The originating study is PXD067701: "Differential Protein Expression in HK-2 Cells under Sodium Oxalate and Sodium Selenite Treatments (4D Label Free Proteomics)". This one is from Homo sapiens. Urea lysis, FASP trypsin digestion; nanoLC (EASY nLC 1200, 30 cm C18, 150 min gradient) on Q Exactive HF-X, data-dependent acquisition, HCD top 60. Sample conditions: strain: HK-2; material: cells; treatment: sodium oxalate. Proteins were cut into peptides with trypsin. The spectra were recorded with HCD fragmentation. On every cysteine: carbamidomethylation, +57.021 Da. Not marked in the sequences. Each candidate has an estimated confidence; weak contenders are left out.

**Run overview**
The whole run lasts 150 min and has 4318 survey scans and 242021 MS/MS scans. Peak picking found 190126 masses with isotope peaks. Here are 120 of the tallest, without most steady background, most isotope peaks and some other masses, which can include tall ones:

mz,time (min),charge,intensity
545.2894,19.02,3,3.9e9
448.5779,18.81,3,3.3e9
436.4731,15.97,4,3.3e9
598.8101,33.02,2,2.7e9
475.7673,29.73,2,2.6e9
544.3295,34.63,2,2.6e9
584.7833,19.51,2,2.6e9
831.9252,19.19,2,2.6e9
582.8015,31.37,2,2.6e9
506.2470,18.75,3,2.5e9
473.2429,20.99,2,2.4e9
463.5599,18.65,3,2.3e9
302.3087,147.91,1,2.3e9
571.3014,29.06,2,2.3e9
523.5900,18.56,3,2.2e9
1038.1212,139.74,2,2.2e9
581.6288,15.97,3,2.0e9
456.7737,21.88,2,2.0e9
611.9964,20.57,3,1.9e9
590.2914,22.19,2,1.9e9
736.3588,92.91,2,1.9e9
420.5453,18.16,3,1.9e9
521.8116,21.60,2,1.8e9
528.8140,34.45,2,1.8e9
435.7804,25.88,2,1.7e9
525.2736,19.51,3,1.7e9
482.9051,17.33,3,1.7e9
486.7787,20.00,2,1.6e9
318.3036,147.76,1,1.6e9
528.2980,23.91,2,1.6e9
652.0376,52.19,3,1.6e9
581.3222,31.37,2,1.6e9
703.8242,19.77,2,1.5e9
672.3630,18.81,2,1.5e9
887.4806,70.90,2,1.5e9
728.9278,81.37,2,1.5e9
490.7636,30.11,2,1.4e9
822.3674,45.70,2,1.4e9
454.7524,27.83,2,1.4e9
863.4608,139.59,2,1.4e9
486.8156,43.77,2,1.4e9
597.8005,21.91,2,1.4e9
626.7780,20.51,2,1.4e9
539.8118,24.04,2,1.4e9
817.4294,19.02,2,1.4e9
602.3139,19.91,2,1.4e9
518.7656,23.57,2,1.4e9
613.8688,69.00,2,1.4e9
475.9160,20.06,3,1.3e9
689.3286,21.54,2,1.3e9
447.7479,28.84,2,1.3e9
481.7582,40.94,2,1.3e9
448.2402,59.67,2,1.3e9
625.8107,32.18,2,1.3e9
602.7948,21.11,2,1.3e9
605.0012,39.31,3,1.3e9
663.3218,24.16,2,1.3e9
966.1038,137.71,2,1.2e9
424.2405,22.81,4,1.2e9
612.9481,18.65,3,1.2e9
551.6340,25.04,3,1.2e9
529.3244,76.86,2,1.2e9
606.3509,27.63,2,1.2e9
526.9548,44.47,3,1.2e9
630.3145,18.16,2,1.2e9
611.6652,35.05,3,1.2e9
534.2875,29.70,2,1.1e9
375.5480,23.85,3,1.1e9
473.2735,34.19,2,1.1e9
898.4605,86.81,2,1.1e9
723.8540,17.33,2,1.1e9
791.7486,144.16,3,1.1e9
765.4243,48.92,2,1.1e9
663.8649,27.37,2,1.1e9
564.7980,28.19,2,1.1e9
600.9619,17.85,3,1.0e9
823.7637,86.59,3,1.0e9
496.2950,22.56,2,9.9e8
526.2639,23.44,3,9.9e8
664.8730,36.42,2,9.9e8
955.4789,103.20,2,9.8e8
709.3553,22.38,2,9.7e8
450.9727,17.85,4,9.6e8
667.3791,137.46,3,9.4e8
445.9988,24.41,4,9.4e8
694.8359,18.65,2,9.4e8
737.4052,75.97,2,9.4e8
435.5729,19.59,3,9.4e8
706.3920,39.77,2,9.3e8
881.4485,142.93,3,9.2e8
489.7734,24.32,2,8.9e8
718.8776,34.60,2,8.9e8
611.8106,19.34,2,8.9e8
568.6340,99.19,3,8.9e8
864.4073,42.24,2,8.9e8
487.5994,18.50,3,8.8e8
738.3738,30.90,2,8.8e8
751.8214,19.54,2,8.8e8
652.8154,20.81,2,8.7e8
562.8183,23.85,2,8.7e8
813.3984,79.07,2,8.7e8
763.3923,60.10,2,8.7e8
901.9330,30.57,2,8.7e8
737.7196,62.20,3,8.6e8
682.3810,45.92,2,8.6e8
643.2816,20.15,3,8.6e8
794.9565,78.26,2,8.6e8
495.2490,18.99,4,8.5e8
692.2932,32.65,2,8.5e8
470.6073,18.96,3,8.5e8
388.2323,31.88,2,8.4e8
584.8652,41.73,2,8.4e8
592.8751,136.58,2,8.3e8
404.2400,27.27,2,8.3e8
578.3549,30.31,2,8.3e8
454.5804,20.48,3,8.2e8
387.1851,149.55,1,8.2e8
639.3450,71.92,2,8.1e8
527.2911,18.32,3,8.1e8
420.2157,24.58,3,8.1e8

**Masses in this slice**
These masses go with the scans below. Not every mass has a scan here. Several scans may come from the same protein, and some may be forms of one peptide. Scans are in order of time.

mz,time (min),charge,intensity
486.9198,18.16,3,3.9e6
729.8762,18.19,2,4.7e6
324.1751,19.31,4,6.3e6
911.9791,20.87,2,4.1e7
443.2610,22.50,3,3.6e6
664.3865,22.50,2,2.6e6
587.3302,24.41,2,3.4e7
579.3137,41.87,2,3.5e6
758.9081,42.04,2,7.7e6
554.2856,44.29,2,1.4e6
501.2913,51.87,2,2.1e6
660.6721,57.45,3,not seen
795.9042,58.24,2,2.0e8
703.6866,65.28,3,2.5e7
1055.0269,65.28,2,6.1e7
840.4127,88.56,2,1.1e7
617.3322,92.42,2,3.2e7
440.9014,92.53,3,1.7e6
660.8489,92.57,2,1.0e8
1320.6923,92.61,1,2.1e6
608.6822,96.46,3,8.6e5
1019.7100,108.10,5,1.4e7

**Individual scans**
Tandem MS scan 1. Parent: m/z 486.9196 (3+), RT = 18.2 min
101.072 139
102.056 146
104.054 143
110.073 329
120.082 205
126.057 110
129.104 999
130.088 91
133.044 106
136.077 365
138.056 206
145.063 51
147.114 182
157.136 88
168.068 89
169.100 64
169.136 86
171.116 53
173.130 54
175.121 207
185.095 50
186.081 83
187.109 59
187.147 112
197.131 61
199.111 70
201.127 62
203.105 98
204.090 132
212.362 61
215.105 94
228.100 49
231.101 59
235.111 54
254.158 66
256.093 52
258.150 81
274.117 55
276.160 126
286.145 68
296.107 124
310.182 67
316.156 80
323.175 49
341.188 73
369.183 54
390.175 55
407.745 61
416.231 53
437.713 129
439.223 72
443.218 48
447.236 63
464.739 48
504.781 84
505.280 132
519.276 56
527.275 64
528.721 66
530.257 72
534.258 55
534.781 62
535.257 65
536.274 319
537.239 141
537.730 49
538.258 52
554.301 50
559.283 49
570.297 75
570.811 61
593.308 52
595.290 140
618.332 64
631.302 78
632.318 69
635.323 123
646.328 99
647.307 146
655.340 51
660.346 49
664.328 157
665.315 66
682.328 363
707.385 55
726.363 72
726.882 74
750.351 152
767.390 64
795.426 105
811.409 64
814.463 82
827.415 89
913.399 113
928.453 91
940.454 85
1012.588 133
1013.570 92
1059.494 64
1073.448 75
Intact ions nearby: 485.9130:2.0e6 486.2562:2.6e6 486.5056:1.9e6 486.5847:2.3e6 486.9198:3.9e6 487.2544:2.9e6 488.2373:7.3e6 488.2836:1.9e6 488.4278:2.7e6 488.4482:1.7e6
Annotation: 129.104 (y1-H2O); 136.077 (immonium Y); 682.328 (b6); 536.274 (y4); 147.114 (y1); 664.328 (y5); 647.307 (y5-NH3); 102.056 (immonium E); 595.290 (b5); 101.072 (immonium Q); 276.160 (y2); 646.328 (y5-H2O); 130.088 (y1-NH3); 258.150 (y2-H2O); 316.156 (DSI internal); 439.223 (y3); 254.158 (b2)
Proposed sequence: RPPEDSIQPYEK, probability 0.99
Protein: UTP--glucose-1-phosphate uridylyltransferase (UGP2, Q16851)

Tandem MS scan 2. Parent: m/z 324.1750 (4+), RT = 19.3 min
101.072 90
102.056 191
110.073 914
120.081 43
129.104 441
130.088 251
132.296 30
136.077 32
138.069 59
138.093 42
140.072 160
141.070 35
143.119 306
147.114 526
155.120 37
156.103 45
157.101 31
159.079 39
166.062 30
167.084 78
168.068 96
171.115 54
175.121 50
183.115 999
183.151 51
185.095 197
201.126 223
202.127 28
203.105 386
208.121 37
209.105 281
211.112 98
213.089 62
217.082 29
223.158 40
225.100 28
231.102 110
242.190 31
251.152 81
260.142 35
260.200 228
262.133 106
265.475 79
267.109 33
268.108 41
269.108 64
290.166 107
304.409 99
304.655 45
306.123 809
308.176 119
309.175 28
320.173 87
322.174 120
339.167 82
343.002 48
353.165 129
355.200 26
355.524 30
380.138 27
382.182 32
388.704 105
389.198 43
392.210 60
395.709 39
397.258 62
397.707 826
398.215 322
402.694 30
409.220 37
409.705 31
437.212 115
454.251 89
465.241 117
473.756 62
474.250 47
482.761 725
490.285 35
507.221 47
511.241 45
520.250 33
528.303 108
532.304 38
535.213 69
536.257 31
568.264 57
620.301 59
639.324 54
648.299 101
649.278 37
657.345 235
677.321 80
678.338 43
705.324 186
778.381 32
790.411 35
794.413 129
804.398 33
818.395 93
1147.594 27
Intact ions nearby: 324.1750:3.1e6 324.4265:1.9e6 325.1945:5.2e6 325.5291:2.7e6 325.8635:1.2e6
Annotation: 482.761 (y8^2+); 147.114 (y1); 129.104 (y1-H2O); 130.088 (y1-NH3); 260.200 (y2); 102.056 (a1); 677.321 (b6); 473.756 (y8-H2O^2+); 392.210 (y7-H2O^2+); 474.250 (y8-NH3^2+); 790.411 (b7); 136.077 (immonium Y); 242.190 (y2-H2O); 217.082 (b2); 309.175 (y5^2+); 1147.594 (y10-NH3)
Proposed sequence: [Acetyl]-SSLYPSLEDLK, probability 0.75
Protein: Syntenin-2 (SDCBP2, Q9H190), if the peptide is right

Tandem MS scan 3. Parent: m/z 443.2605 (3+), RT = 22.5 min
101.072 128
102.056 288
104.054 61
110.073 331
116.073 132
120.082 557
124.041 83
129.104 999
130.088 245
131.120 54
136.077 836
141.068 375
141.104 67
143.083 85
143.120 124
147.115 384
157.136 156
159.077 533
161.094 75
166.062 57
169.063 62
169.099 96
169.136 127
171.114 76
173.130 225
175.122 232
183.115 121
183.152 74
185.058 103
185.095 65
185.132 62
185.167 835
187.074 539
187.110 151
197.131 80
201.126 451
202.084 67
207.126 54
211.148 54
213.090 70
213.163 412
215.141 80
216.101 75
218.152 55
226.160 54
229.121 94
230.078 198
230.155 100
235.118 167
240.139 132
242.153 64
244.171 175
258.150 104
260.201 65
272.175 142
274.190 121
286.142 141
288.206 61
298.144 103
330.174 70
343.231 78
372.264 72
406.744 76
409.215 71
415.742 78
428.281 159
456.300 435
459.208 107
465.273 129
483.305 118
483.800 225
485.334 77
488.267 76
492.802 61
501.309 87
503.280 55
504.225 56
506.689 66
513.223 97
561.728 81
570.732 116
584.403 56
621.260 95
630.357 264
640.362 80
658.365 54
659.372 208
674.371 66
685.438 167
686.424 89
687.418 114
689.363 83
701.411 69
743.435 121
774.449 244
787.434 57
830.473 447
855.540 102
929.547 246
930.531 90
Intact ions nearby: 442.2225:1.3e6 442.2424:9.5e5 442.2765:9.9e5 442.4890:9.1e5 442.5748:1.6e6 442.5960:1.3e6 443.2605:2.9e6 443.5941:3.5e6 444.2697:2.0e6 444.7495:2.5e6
Annotation: 129.104 (y1-H2O); 187.074 (b2); 159.077 (a2); 830.473 (y7); 147.115 (y1); 102.056 (immonium E); 630.357 (y5); 929.547 (y8); 130.088 (y1-NH3); 244.171 (y2); 286.142 (b3); 465.273 (y8^2+); 743.435 (y6); 483.305 (y4-H2O); 258.150 (a3); 501.309 (y4); 415.742 (y7^2+); 372.264 (y3); 242.153 (y4-H2O^2+); 169.063 (b2-H2O)
Proposed sequence: GEVIVSIEEKPK, probability 0.99
Protein: Nuclear autoantigenic sperm protein (NASP, P49321)

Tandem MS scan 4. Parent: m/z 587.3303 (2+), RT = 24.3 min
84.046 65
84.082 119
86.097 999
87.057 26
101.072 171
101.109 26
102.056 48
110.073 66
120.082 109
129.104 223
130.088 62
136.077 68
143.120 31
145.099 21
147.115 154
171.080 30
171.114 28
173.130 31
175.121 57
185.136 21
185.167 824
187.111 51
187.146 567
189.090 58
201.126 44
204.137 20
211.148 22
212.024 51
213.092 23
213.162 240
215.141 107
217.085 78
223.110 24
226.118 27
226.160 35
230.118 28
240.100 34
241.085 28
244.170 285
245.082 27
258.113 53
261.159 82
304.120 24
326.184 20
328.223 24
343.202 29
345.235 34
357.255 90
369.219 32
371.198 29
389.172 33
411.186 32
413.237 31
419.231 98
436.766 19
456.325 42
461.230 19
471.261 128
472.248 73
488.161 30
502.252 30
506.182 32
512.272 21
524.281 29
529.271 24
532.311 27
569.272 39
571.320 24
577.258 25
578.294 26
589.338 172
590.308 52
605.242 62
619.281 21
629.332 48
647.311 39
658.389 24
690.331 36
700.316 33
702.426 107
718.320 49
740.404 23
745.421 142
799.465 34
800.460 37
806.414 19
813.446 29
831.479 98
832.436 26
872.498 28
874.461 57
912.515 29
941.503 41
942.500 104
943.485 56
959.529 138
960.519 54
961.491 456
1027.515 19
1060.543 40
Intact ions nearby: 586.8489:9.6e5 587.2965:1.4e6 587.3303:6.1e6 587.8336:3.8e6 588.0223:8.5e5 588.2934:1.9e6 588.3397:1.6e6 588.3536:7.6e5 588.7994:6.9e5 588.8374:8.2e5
Annotation: 86.097 (immonium L/I); 185.167 (a2); 961.491 (y9); 244.170 (y2); 213.162 (b2); 129.104 (y1-H2O); 147.115 (y1); 745.421 (y7); 84.082 (immonium K-NH3); 357.255 (y3); 217.085 (SE internal); 472.248 (y9-H2O^2+); 84.046 (immonium E-H2O); 130.088 (y1-NH3); 189.090 (SE-CO internal); 874.461 (y8); 943.485 (y9-H2O); 187.111 (VS internal); 718.320 (b7); 102.056 (immonium E); 456.325 (y4); 1060.543 (y10); 226.160 (y2-H2O); 389.172 (SSDV internal); 700.316 (b7-H2O); 101.109 (immonium K); 658.389 (y6); 304.120 (SES internal); 211.148 (LP internal); 1027.515 (b10)
Proposed sequence: LVSESSDVLPK, probability 0.99
Protein: Keratin, type II cytoskeletal 8 (KRT8, P05787) (or a close relative)

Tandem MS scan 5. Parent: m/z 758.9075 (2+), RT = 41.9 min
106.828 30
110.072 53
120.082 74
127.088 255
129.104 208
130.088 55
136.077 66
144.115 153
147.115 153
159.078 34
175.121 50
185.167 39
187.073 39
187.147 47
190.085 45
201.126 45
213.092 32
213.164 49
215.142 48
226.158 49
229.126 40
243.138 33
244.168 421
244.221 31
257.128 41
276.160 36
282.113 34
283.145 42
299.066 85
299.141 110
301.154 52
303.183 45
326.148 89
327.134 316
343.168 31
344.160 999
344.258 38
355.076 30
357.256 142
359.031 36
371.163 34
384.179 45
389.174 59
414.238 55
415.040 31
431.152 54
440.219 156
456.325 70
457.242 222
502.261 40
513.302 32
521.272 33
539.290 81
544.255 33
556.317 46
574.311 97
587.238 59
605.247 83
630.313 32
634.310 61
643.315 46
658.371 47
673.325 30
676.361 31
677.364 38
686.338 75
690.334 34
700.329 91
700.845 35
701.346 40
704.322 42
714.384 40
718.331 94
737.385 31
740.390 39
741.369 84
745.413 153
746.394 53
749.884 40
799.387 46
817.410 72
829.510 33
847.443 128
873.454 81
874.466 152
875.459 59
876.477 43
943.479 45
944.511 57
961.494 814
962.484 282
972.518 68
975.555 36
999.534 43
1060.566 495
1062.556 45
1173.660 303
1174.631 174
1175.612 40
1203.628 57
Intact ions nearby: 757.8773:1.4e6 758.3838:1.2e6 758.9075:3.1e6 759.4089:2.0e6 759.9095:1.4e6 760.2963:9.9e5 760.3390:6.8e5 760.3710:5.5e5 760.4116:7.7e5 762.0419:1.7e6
Relative to scan 4, the neutral mass is about 343.15 Da heavier. Recurring here: that scan's y1, y2, y3, y4, y7, y8, y9 and y10. Moved by the same mass: that scan's b2 to 556.317 (b5 here).
Annotation: 344.160 (b3); 961.494 (y9); 1060.566 (y10); 244.168 (y2); 327.134 (b3-NH3); 1173.660 (y11); 457.242 (b4); 129.104 (y1-H2O); 440.219 (b4-NH3); 745.413 (y7); 147.115 (y1); 874.466 (y8); 357.256 (y3); 326.148 (b3-H2O); 539.290 (b5-NH3); 456.325 (y4); 389.174 (SSDV internal); 130.088 (y1-NH3); 226.158 (y2-H2O); 213.164 (LV internal); 556.317 (b5); 943.479 (y9-H2O); 185.167 (LV-CO internal)
Proposed sequence: DGK[Carbamyl]LVSESSDVLPK, probability 0.90
Protein: Keratin, type II cytoskeletal 8 (KRT8, P05787) (or a close relative)

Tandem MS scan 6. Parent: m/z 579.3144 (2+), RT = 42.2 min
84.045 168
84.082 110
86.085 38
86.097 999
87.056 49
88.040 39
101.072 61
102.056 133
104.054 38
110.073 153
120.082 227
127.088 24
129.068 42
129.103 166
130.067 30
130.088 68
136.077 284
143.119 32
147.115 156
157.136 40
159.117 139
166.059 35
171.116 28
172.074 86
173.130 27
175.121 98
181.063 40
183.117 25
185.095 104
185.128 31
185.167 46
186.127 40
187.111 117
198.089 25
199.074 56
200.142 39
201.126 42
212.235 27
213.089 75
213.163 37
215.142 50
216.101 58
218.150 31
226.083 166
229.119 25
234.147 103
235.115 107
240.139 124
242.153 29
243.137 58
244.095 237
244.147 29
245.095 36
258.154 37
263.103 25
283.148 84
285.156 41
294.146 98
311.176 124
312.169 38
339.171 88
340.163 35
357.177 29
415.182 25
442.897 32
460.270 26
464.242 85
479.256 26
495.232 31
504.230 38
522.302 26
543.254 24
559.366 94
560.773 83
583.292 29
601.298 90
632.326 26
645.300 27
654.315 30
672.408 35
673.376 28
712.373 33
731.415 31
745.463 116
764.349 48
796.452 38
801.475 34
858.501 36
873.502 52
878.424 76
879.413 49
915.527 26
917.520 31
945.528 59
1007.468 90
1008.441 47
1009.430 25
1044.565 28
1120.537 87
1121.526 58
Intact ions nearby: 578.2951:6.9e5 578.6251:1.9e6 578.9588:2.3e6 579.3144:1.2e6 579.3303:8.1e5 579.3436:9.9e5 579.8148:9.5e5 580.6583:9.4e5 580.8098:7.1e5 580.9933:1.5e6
Annotation: 86.097 (immonium L/I); 84.045 (immonium E-H2O); 129.103 (y1-H2O); 147.115 (y1); 102.056 (immonium E); 84.082 (immonium K-NH3); 185.095 (a2); 213.089 (b2); 130.088 (y1-NH3); 945.528 (y9); 201.126 (y2-NH3); 200.142 (y2-H2O); 88.040 (a1); 858.501 (y8); 801.475 (y7); 218.150 (y2); 460.270 (y4)
Proposed sequence: DPSGEIVELAK, probability 0.80
Protein: MYG1 exonuclease (MYG1, Q9HB07), if the peptide is right

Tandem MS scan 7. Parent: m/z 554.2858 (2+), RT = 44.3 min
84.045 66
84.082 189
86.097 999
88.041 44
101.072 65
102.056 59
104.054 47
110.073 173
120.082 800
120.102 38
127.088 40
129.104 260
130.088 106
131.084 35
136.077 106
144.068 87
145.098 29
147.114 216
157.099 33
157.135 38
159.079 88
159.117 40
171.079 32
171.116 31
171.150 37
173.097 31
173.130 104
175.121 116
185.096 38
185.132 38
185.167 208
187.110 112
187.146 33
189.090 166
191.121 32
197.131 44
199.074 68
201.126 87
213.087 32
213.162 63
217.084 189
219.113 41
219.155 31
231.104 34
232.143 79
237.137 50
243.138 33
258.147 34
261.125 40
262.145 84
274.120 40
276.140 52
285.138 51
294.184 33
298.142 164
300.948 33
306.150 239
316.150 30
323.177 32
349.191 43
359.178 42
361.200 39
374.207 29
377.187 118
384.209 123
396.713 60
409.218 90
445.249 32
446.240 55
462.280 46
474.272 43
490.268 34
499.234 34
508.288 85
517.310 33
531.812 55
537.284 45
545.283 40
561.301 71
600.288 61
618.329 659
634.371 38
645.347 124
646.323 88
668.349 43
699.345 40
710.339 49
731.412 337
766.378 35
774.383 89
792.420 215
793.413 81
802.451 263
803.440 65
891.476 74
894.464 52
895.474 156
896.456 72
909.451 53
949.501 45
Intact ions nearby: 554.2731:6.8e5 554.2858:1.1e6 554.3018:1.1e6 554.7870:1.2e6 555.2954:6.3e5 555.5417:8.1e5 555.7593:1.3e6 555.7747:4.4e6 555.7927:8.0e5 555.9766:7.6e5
Annotation: 120.082 (immonium F); 129.104 (y1-H2O); 147.114 (y1); 792.420 (y6); 217.084 (b2); 84.082 (immonium K-NH3); 110.073 (immonium H); 189.090 (a2); 298.142 (b3-H2O); 645.347 (y5); 384.209 (VFH internal); 130.088 (y1-NH3); 409.218 (y3); 774.383 (y6-H2O); 508.288 (y4); 262.145 (y2); 891.476 (y7); 199.074 (b2-H2O); 600.288 (b5); 396.713 (y6^2+); 446.240 (y7^2+); 88.041 (a1); 545.283 (precursor-H2O^2+); 699.345 (b6); 499.234 (HVFD internal); 490.268 (y4-H2O); 323.177 (y5^2+); 316.150 (b3)
Proposed sequence: DTVFHVFDK, probability 0.99
Protein: Exosome complex exonuclease RRP44 (DIS3, Q9Y2L1)

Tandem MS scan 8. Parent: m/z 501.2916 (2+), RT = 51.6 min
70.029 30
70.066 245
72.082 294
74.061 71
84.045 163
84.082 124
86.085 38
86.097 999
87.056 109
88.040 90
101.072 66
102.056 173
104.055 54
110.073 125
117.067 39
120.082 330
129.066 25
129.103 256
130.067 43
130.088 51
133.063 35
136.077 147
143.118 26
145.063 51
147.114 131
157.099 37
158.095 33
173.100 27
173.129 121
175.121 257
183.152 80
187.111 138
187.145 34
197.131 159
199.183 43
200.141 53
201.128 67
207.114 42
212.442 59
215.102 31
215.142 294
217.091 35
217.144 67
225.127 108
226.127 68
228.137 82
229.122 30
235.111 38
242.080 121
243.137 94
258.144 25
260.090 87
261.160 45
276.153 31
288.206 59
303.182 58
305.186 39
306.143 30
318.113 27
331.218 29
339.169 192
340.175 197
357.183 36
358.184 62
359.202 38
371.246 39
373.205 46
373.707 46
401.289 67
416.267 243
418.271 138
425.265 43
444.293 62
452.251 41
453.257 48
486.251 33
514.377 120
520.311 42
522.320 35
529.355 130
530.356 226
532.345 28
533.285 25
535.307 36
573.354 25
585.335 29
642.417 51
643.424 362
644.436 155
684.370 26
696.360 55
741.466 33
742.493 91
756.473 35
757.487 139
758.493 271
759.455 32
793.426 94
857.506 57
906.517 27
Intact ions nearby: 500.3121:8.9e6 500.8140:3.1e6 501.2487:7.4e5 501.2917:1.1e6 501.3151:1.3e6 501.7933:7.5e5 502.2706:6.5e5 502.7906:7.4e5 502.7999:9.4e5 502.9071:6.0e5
Annotation: 86.097 (immonium L/I); 643.424 (y5); 72.082 (immonium V); 175.121 (y1); 102.056 (immonium E); 84.045 (immonium E-H2O); 242.080 (b3-H2O); 514.377 (y4); 742.493 (y6); 88.040 (immonium D); 260.090 (b3); 401.289 (y3); 288.206 (y2); 857.506 (y7); 696.360 (b7-H2O); 145.063 (b2); 117.067 (a2); 158.095 (y1-NH3)
Proposed sequence: GSDVELLLR, probability 0.99
Protein: Complex III assembly factor LYRM7 (LYRM7, Q5U5X0)

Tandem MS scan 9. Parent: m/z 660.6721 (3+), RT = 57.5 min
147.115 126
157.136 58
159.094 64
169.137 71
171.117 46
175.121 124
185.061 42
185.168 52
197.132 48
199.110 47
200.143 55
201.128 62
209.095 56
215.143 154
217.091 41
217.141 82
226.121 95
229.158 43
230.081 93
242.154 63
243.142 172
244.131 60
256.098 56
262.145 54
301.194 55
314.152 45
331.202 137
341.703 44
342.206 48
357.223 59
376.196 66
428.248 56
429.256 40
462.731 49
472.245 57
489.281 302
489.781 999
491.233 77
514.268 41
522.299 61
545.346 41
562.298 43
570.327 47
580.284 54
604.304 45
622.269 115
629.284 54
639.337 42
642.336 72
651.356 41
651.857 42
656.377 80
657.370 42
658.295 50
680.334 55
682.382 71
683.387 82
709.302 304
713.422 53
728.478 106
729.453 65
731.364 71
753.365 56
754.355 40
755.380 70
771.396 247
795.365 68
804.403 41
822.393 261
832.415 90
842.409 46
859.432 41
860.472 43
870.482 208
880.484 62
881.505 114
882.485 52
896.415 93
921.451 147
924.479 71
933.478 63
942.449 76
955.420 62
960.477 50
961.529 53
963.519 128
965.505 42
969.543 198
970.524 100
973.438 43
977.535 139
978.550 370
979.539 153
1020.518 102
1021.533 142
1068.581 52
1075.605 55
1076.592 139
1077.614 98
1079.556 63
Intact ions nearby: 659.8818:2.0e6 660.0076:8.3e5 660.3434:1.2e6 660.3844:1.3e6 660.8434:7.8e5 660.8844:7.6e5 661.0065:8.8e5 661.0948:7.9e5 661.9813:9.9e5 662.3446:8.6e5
Annotation: 709.302 (y6); 822.393 (y7); 921.451 (y8); 175.121 (y1); 622.269 (y5); 1020.518 (y9); 491.233 (y4); 942.449 (b9-H2O); 376.196 (y3); 242.154 (b2); 753.365 (y14-H2O^2+); 301.194 (a3); 580.284 (y16^3+); 960.477 (b9); 570.327 (b5); 657.370 (b6); 639.337 (b6-H2O)
Proposed sequence: LQSQISDTSVVLSMDNSR, probability 0.99
Protein: Keratin, type II cytoskeletal 8 (KRT8, P05787) (or a close relative)

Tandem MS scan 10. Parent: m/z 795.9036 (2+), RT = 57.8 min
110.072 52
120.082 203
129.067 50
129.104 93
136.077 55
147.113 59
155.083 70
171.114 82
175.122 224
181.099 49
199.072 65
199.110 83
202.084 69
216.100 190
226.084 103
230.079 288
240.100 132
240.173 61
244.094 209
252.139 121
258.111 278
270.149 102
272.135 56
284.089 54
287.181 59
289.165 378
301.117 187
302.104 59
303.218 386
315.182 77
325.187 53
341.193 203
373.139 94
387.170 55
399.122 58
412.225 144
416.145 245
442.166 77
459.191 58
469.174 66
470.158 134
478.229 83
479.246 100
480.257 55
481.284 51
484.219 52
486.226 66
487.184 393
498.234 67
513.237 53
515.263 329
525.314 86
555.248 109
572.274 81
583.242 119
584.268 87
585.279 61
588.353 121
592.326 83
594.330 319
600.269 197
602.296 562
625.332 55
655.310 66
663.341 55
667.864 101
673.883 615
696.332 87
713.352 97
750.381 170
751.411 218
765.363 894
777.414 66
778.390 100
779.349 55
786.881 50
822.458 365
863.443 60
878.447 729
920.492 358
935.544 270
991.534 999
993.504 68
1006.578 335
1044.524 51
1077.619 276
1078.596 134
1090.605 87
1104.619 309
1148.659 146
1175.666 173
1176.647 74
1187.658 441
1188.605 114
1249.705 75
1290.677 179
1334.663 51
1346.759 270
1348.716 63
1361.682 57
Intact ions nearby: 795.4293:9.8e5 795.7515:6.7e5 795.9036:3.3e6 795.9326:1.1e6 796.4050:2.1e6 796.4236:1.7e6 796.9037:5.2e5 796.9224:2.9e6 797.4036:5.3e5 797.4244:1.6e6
Annotation: -
Proposed sequence: unassigned

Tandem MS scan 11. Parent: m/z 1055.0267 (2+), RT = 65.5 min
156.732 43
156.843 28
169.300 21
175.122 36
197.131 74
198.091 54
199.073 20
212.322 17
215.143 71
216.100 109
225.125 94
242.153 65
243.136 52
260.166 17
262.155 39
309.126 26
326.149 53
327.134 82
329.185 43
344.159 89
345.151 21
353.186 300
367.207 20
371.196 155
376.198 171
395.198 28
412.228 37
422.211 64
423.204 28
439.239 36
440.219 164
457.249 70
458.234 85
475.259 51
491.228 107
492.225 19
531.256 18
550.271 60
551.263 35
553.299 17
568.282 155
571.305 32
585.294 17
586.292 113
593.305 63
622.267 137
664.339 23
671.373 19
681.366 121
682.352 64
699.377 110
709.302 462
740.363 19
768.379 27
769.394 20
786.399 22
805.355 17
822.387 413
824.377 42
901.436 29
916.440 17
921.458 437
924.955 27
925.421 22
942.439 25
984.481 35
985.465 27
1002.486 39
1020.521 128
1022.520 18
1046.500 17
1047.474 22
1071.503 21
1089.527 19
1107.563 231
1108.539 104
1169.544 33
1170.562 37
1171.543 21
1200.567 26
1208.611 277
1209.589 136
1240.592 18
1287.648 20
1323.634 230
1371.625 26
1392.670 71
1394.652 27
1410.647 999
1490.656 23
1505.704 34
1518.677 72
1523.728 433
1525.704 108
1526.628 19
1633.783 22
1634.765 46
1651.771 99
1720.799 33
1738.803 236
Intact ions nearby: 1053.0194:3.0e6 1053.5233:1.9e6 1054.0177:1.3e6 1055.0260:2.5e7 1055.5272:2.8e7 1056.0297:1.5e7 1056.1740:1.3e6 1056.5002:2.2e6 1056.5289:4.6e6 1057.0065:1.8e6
Against scan 9, the neutral mass is about 129.04 Da heavier. Recurring here: that scan's y1, y3, y4, y5, y6, y7, y8 and y9. Shifted by that mass: that scan's b2 to 371.196 (b3 here), b5 to 699.377 (b6 here), b6 to 786.399 (b7 here), b9 to 1089.527 (b10 here).
Annotation: 1410.647 (y13); 709.302 (y6); 921.458 (y8); 1523.728 (y14); 822.387 (y7); 353.186 (b3-H2O); 1208.611 (y11); 1107.563 (y10); 1323.634 (y12); 376.198 (y3); 440.219 (b4-H2O); 371.196 (b3); 568.282 (b5-H2O); 622.267 (y5); 1020.521 (y9); 681.366 (b6-H2O); 586.292 (b5); 699.377 (b6); 216.100 (QS internal); 491.228 (y4); 225.125 (b2-H2O); 344.159 (QSQ internal); 458.234 (b4); 1392.670 (y13-H2O); 215.143 (a2); 457.249 (LQSQ internal); 242.153 (LQ internal); 682.352 (b6-NH3); 198.091 (QS-H2O internal); 326.149 (QSQ-H2O internal); 243.136 (b2); 1634.765 (y15-NH3); 329.185 (LQS internal); 1002.486 (b9); 262.155 (y2); 1170.562 (b11-H2O); 175.122 (y1); 984.481 (b9-H2O); 901.436 (b8); 924.955 (y17-H2O^2+); 985.465 (b9-NH3); 1633.783 (y15-H2O); 786.399 (b7); 1071.503 (b10-H2O); 1171.543 (b11-NH3); 769.394 (b7-NH3); 1287.648 (b12); 1089.527 (b10); 1046.500 (precursor-NH3^2+); 805.355 (y7-NH3)
Proposed sequence: ELQSQISDTSVVLSMDNSR, probability 0.99
Protein: Keratin, type II cytoskeletal 8 (KRT8, P05787) (or a close relative)

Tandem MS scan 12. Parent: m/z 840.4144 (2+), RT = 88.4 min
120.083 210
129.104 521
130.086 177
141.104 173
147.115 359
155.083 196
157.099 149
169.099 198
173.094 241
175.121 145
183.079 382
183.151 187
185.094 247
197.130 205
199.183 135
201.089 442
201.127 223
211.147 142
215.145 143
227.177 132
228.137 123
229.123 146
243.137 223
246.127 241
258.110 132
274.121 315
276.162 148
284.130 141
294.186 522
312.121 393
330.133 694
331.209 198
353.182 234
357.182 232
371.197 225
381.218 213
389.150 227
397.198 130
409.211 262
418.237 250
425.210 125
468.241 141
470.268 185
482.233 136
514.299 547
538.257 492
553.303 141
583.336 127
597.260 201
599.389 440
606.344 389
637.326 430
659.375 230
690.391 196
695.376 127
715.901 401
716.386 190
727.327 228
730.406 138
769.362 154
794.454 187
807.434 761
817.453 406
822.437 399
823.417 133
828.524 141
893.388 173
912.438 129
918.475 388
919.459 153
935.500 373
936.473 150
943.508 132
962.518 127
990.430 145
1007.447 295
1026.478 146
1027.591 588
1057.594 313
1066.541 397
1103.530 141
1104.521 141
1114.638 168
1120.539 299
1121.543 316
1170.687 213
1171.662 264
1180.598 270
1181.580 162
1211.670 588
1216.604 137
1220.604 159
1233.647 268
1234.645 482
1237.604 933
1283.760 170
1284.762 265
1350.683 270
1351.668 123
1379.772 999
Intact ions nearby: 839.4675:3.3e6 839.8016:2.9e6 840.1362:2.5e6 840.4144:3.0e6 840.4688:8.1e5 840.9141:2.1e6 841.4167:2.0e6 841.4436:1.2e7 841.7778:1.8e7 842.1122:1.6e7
Annotation: 1237.604 (y11); 807.434 (y7); 330.133 (b3); 294.186 (y2); 129.104 (y1-H2O); 538.257 (y4); 201.089 (b2); 637.326 (y5); 1066.541 (y9); 312.121 (b3-H2O); 918.475 (y8-NH3); 183.079 (b2-H2O); 935.500 (y8); 147.115 (y1); 1180.598 (y10); 1350.683 (y12); 409.211 (y3); 173.094 (a2); 727.327 (b7-H2O); 371.197 (AELG internal); 120.083 (immonium F); 597.260 (b6-NH3); 130.086 (y1-NH3); 1026.478 (b10-NH3); 468.241 (y8^2+); 482.233 (b5-H2O); 425.210 (b4-H2O)
Proposed sequence: EAELGNMQGLVEDFK, probability 0.99
Protein: Keratin, type II cytoskeletal 8 (KRT8, P05787) (or a close relative)

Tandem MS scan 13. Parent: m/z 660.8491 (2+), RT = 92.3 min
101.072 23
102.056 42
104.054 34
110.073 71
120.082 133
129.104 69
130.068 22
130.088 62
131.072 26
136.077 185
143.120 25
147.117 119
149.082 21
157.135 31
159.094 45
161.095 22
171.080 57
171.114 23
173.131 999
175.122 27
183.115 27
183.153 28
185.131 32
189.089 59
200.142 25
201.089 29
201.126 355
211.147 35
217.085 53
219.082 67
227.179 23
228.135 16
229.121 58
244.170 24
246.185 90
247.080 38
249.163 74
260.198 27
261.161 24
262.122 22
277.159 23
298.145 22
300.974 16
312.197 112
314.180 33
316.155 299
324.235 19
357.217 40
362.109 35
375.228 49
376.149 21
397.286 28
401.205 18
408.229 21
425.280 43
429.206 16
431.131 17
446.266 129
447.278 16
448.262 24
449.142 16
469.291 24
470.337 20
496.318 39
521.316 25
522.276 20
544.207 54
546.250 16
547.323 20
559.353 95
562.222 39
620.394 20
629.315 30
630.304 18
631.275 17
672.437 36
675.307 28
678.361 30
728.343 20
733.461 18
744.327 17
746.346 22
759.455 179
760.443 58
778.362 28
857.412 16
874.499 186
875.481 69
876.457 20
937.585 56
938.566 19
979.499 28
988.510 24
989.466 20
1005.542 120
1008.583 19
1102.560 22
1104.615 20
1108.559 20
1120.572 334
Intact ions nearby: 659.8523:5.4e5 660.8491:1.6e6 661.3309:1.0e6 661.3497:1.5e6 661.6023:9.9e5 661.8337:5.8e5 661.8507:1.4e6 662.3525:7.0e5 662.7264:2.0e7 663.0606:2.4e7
Annotation: 173.131 (a2); 201.126 (b2); 1120.572 (y10); 316.155 (b3); 874.499 (y8); 446.266 (y4); 1005.542 (y9); 147.117 (y1); 559.353 (y5); 246.185 (y2); 129.104 (y1-H2O); 219.082 (DM-CO internal); 130.088 (y1-NH3); 229.121 (LD internal); 544.207 (b5-H2O); 375.228 (y3); 102.056 (immonium E); 357.217 (y3-H2O); 562.222 (b5); 247.080 (DM internal); 672.437 (y6); 362.109 (DMD internal); 104.054 (immonium M); 185.131 (IA internal); 157.135 (IA-CO internal); 201.089 (AE internal); 183.115 (b2-H2O); 988.510 (y9-NH3); 227.179 (II internal); 1102.560 (y10-H2O); 298.145 (b3-H2O); 744.327 (b7-H2O); 449.142 (DMDS internal); 857.412 (b8-H2O)
Proposed sequence: SLDMDSIIAEVK, probability 0.99
Protein: Keratin, type II cytoskeletal 8 (KRT8, P05787) (or a close relative)

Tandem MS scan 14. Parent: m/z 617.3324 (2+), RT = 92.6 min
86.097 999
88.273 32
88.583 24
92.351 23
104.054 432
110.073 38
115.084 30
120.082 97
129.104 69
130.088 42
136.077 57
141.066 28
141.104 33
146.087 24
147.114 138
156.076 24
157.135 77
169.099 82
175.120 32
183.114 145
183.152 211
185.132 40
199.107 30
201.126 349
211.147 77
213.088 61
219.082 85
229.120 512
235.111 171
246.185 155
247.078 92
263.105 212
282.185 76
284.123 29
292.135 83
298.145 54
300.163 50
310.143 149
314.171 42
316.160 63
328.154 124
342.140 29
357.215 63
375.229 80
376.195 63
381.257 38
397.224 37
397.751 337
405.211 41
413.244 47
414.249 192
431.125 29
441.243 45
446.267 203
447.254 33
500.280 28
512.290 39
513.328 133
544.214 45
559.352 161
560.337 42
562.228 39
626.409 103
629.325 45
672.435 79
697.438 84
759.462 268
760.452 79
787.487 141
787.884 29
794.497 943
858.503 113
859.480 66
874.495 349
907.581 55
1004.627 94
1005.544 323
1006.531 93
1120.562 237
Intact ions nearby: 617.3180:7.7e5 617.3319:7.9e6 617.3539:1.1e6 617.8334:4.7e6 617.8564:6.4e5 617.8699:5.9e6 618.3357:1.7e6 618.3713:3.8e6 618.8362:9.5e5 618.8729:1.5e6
Against scan 13, the neutral mass is about 87.03 Da lighter. Shared peaks include scan 13's y2, y3, y4, y5, y6, y8, y9 and y10. Moved by the same mass: scan 13's b3 to 229.120 (b2 here).
Annotation: 86.097 (immonium L/I); 229.120 (b2); 104.054 (immonium M); 201.126 (a2); 874.495 (y8); 1005.544 (y9); 759.462 (y7); 1120.562 (y10); 446.267 (y4); 559.352 (y5); 246.185 (y2); 147.114 (y1); 247.078 (DM internal); 219.082 (DM-CO internal); 375.229 (y3); 672.435 (y6); 157.135 (IA-CO internal); 129.104 (y1-H2O); 357.215 (y3-H2O); 413.244 (IAEV internal); 544.214 (b5-H2O); 130.088 (y1-NH3); 185.132 (IA internal); 562.228 (b5)
Proposed sequence: LDMDSIIAEVK, probability 0.99
Protein: Keratin, type II cytoskeletal 8 (KRT8, P05787) (or a close relative)

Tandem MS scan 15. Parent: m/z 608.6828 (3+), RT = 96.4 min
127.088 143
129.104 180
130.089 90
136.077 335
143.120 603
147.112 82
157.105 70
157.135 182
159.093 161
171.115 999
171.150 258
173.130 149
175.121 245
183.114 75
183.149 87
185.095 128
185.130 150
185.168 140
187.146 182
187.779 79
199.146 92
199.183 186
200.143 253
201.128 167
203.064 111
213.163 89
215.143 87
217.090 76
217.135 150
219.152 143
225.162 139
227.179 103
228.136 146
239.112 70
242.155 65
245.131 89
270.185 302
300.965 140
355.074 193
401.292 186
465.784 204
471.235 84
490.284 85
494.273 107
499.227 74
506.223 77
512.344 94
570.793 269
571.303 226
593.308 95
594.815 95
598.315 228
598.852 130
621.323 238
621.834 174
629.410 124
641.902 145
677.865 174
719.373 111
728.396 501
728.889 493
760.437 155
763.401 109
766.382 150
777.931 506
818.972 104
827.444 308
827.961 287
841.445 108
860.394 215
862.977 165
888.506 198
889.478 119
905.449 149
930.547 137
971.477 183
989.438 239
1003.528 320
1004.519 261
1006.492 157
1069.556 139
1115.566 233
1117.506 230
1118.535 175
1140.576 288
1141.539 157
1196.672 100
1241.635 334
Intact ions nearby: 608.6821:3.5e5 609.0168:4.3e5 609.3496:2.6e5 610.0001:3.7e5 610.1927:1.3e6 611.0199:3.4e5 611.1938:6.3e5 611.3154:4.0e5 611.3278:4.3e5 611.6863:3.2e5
Annotation: 171.115 (b2); 143.120 (a2); 777.931 (y13^2+); 728.396 (y12^2+); 1241.635 (y10); 1003.528 (y8); 827.444 (y14^2+); 270.185 (b3); 1140.576 (y9); 570.793 (y9^2+); 175.121 (y1); 621.323 (y10^2+); 598.315 (b11^2+); 888.506 (y7); 401.292 (y3); 677.865 (y11^2+); 862.977 (y15^2+); 760.437 (y6); 629.410 (y5); 719.373 (y12-H2O^2+)
Proposed sequence: VAVVTLTHDQMIDLLR, probability 0.99
Protein: Signal-induced proliferation-associated 1-like protein 3 (SIPA1L3, O60292)

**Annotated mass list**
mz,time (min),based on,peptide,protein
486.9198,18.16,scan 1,RPPEDSIQPYEK,UGP2
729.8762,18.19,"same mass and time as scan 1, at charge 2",RPPEDSIQPYEK,UGP2
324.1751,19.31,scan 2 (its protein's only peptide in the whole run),[Acetyl]-SSLYPSLEDLK (uncertain),"SDCBP2, if the peptide is right (rests on one peptide)"
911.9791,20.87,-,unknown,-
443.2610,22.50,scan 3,GEVIVSIEEKPK,NASP
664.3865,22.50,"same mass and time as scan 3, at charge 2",GEVIVSIEEKPK,NASP
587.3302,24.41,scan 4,LVSESSDVLPK,KRT8 (or a close relative)
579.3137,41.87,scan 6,DPSGEIVELAK (uncertain),"MYG1, if the peptide is right"
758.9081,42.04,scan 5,DGK[Carbamyl]LVSESSDVLPK,KRT8 (or a close relative)
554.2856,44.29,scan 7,DTVFHVFDK,DIS3
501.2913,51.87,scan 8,GSDVELLLR,LYRM7
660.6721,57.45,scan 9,LQSQISDTSVVLSMDNSR,KRT8 (or a close relative)
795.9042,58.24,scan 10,unknown,-
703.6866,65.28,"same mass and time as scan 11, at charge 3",ELQSQISDTSVVLSMDNSR,KRT8 (or a close relative)
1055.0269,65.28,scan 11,ELQSQISDTSVVLSMDNSR,KRT8 (or a close relative)
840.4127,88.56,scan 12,EAELGNMQGLVEDFK,KRT8 (or a close relative)
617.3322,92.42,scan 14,LDMDSIIAEVK,KRT8 (or a close relative)
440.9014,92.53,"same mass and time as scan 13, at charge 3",SLDMDSIIAEVK,KRT8 (or a close relative)
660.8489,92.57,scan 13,SLDMDSIIAEVK,KRT8 (or a close relative)
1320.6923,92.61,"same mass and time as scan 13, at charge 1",SLDMDSIIAEVK,KRT8 (or a close relative)
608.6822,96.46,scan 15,VAVVTLTHDQMIDLLR,SIPA1L3
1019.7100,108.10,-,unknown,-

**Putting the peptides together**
- Scans 4, 5, 9, 11, 12, 13 and 14: 7 peptides of Keratin, type II cytoskeletal 8 (KRT8, P05787). These scans cover residues 162-176, 234-264 and 470-483 of its 483 residues. 2 of the peptides could also come from a close relative.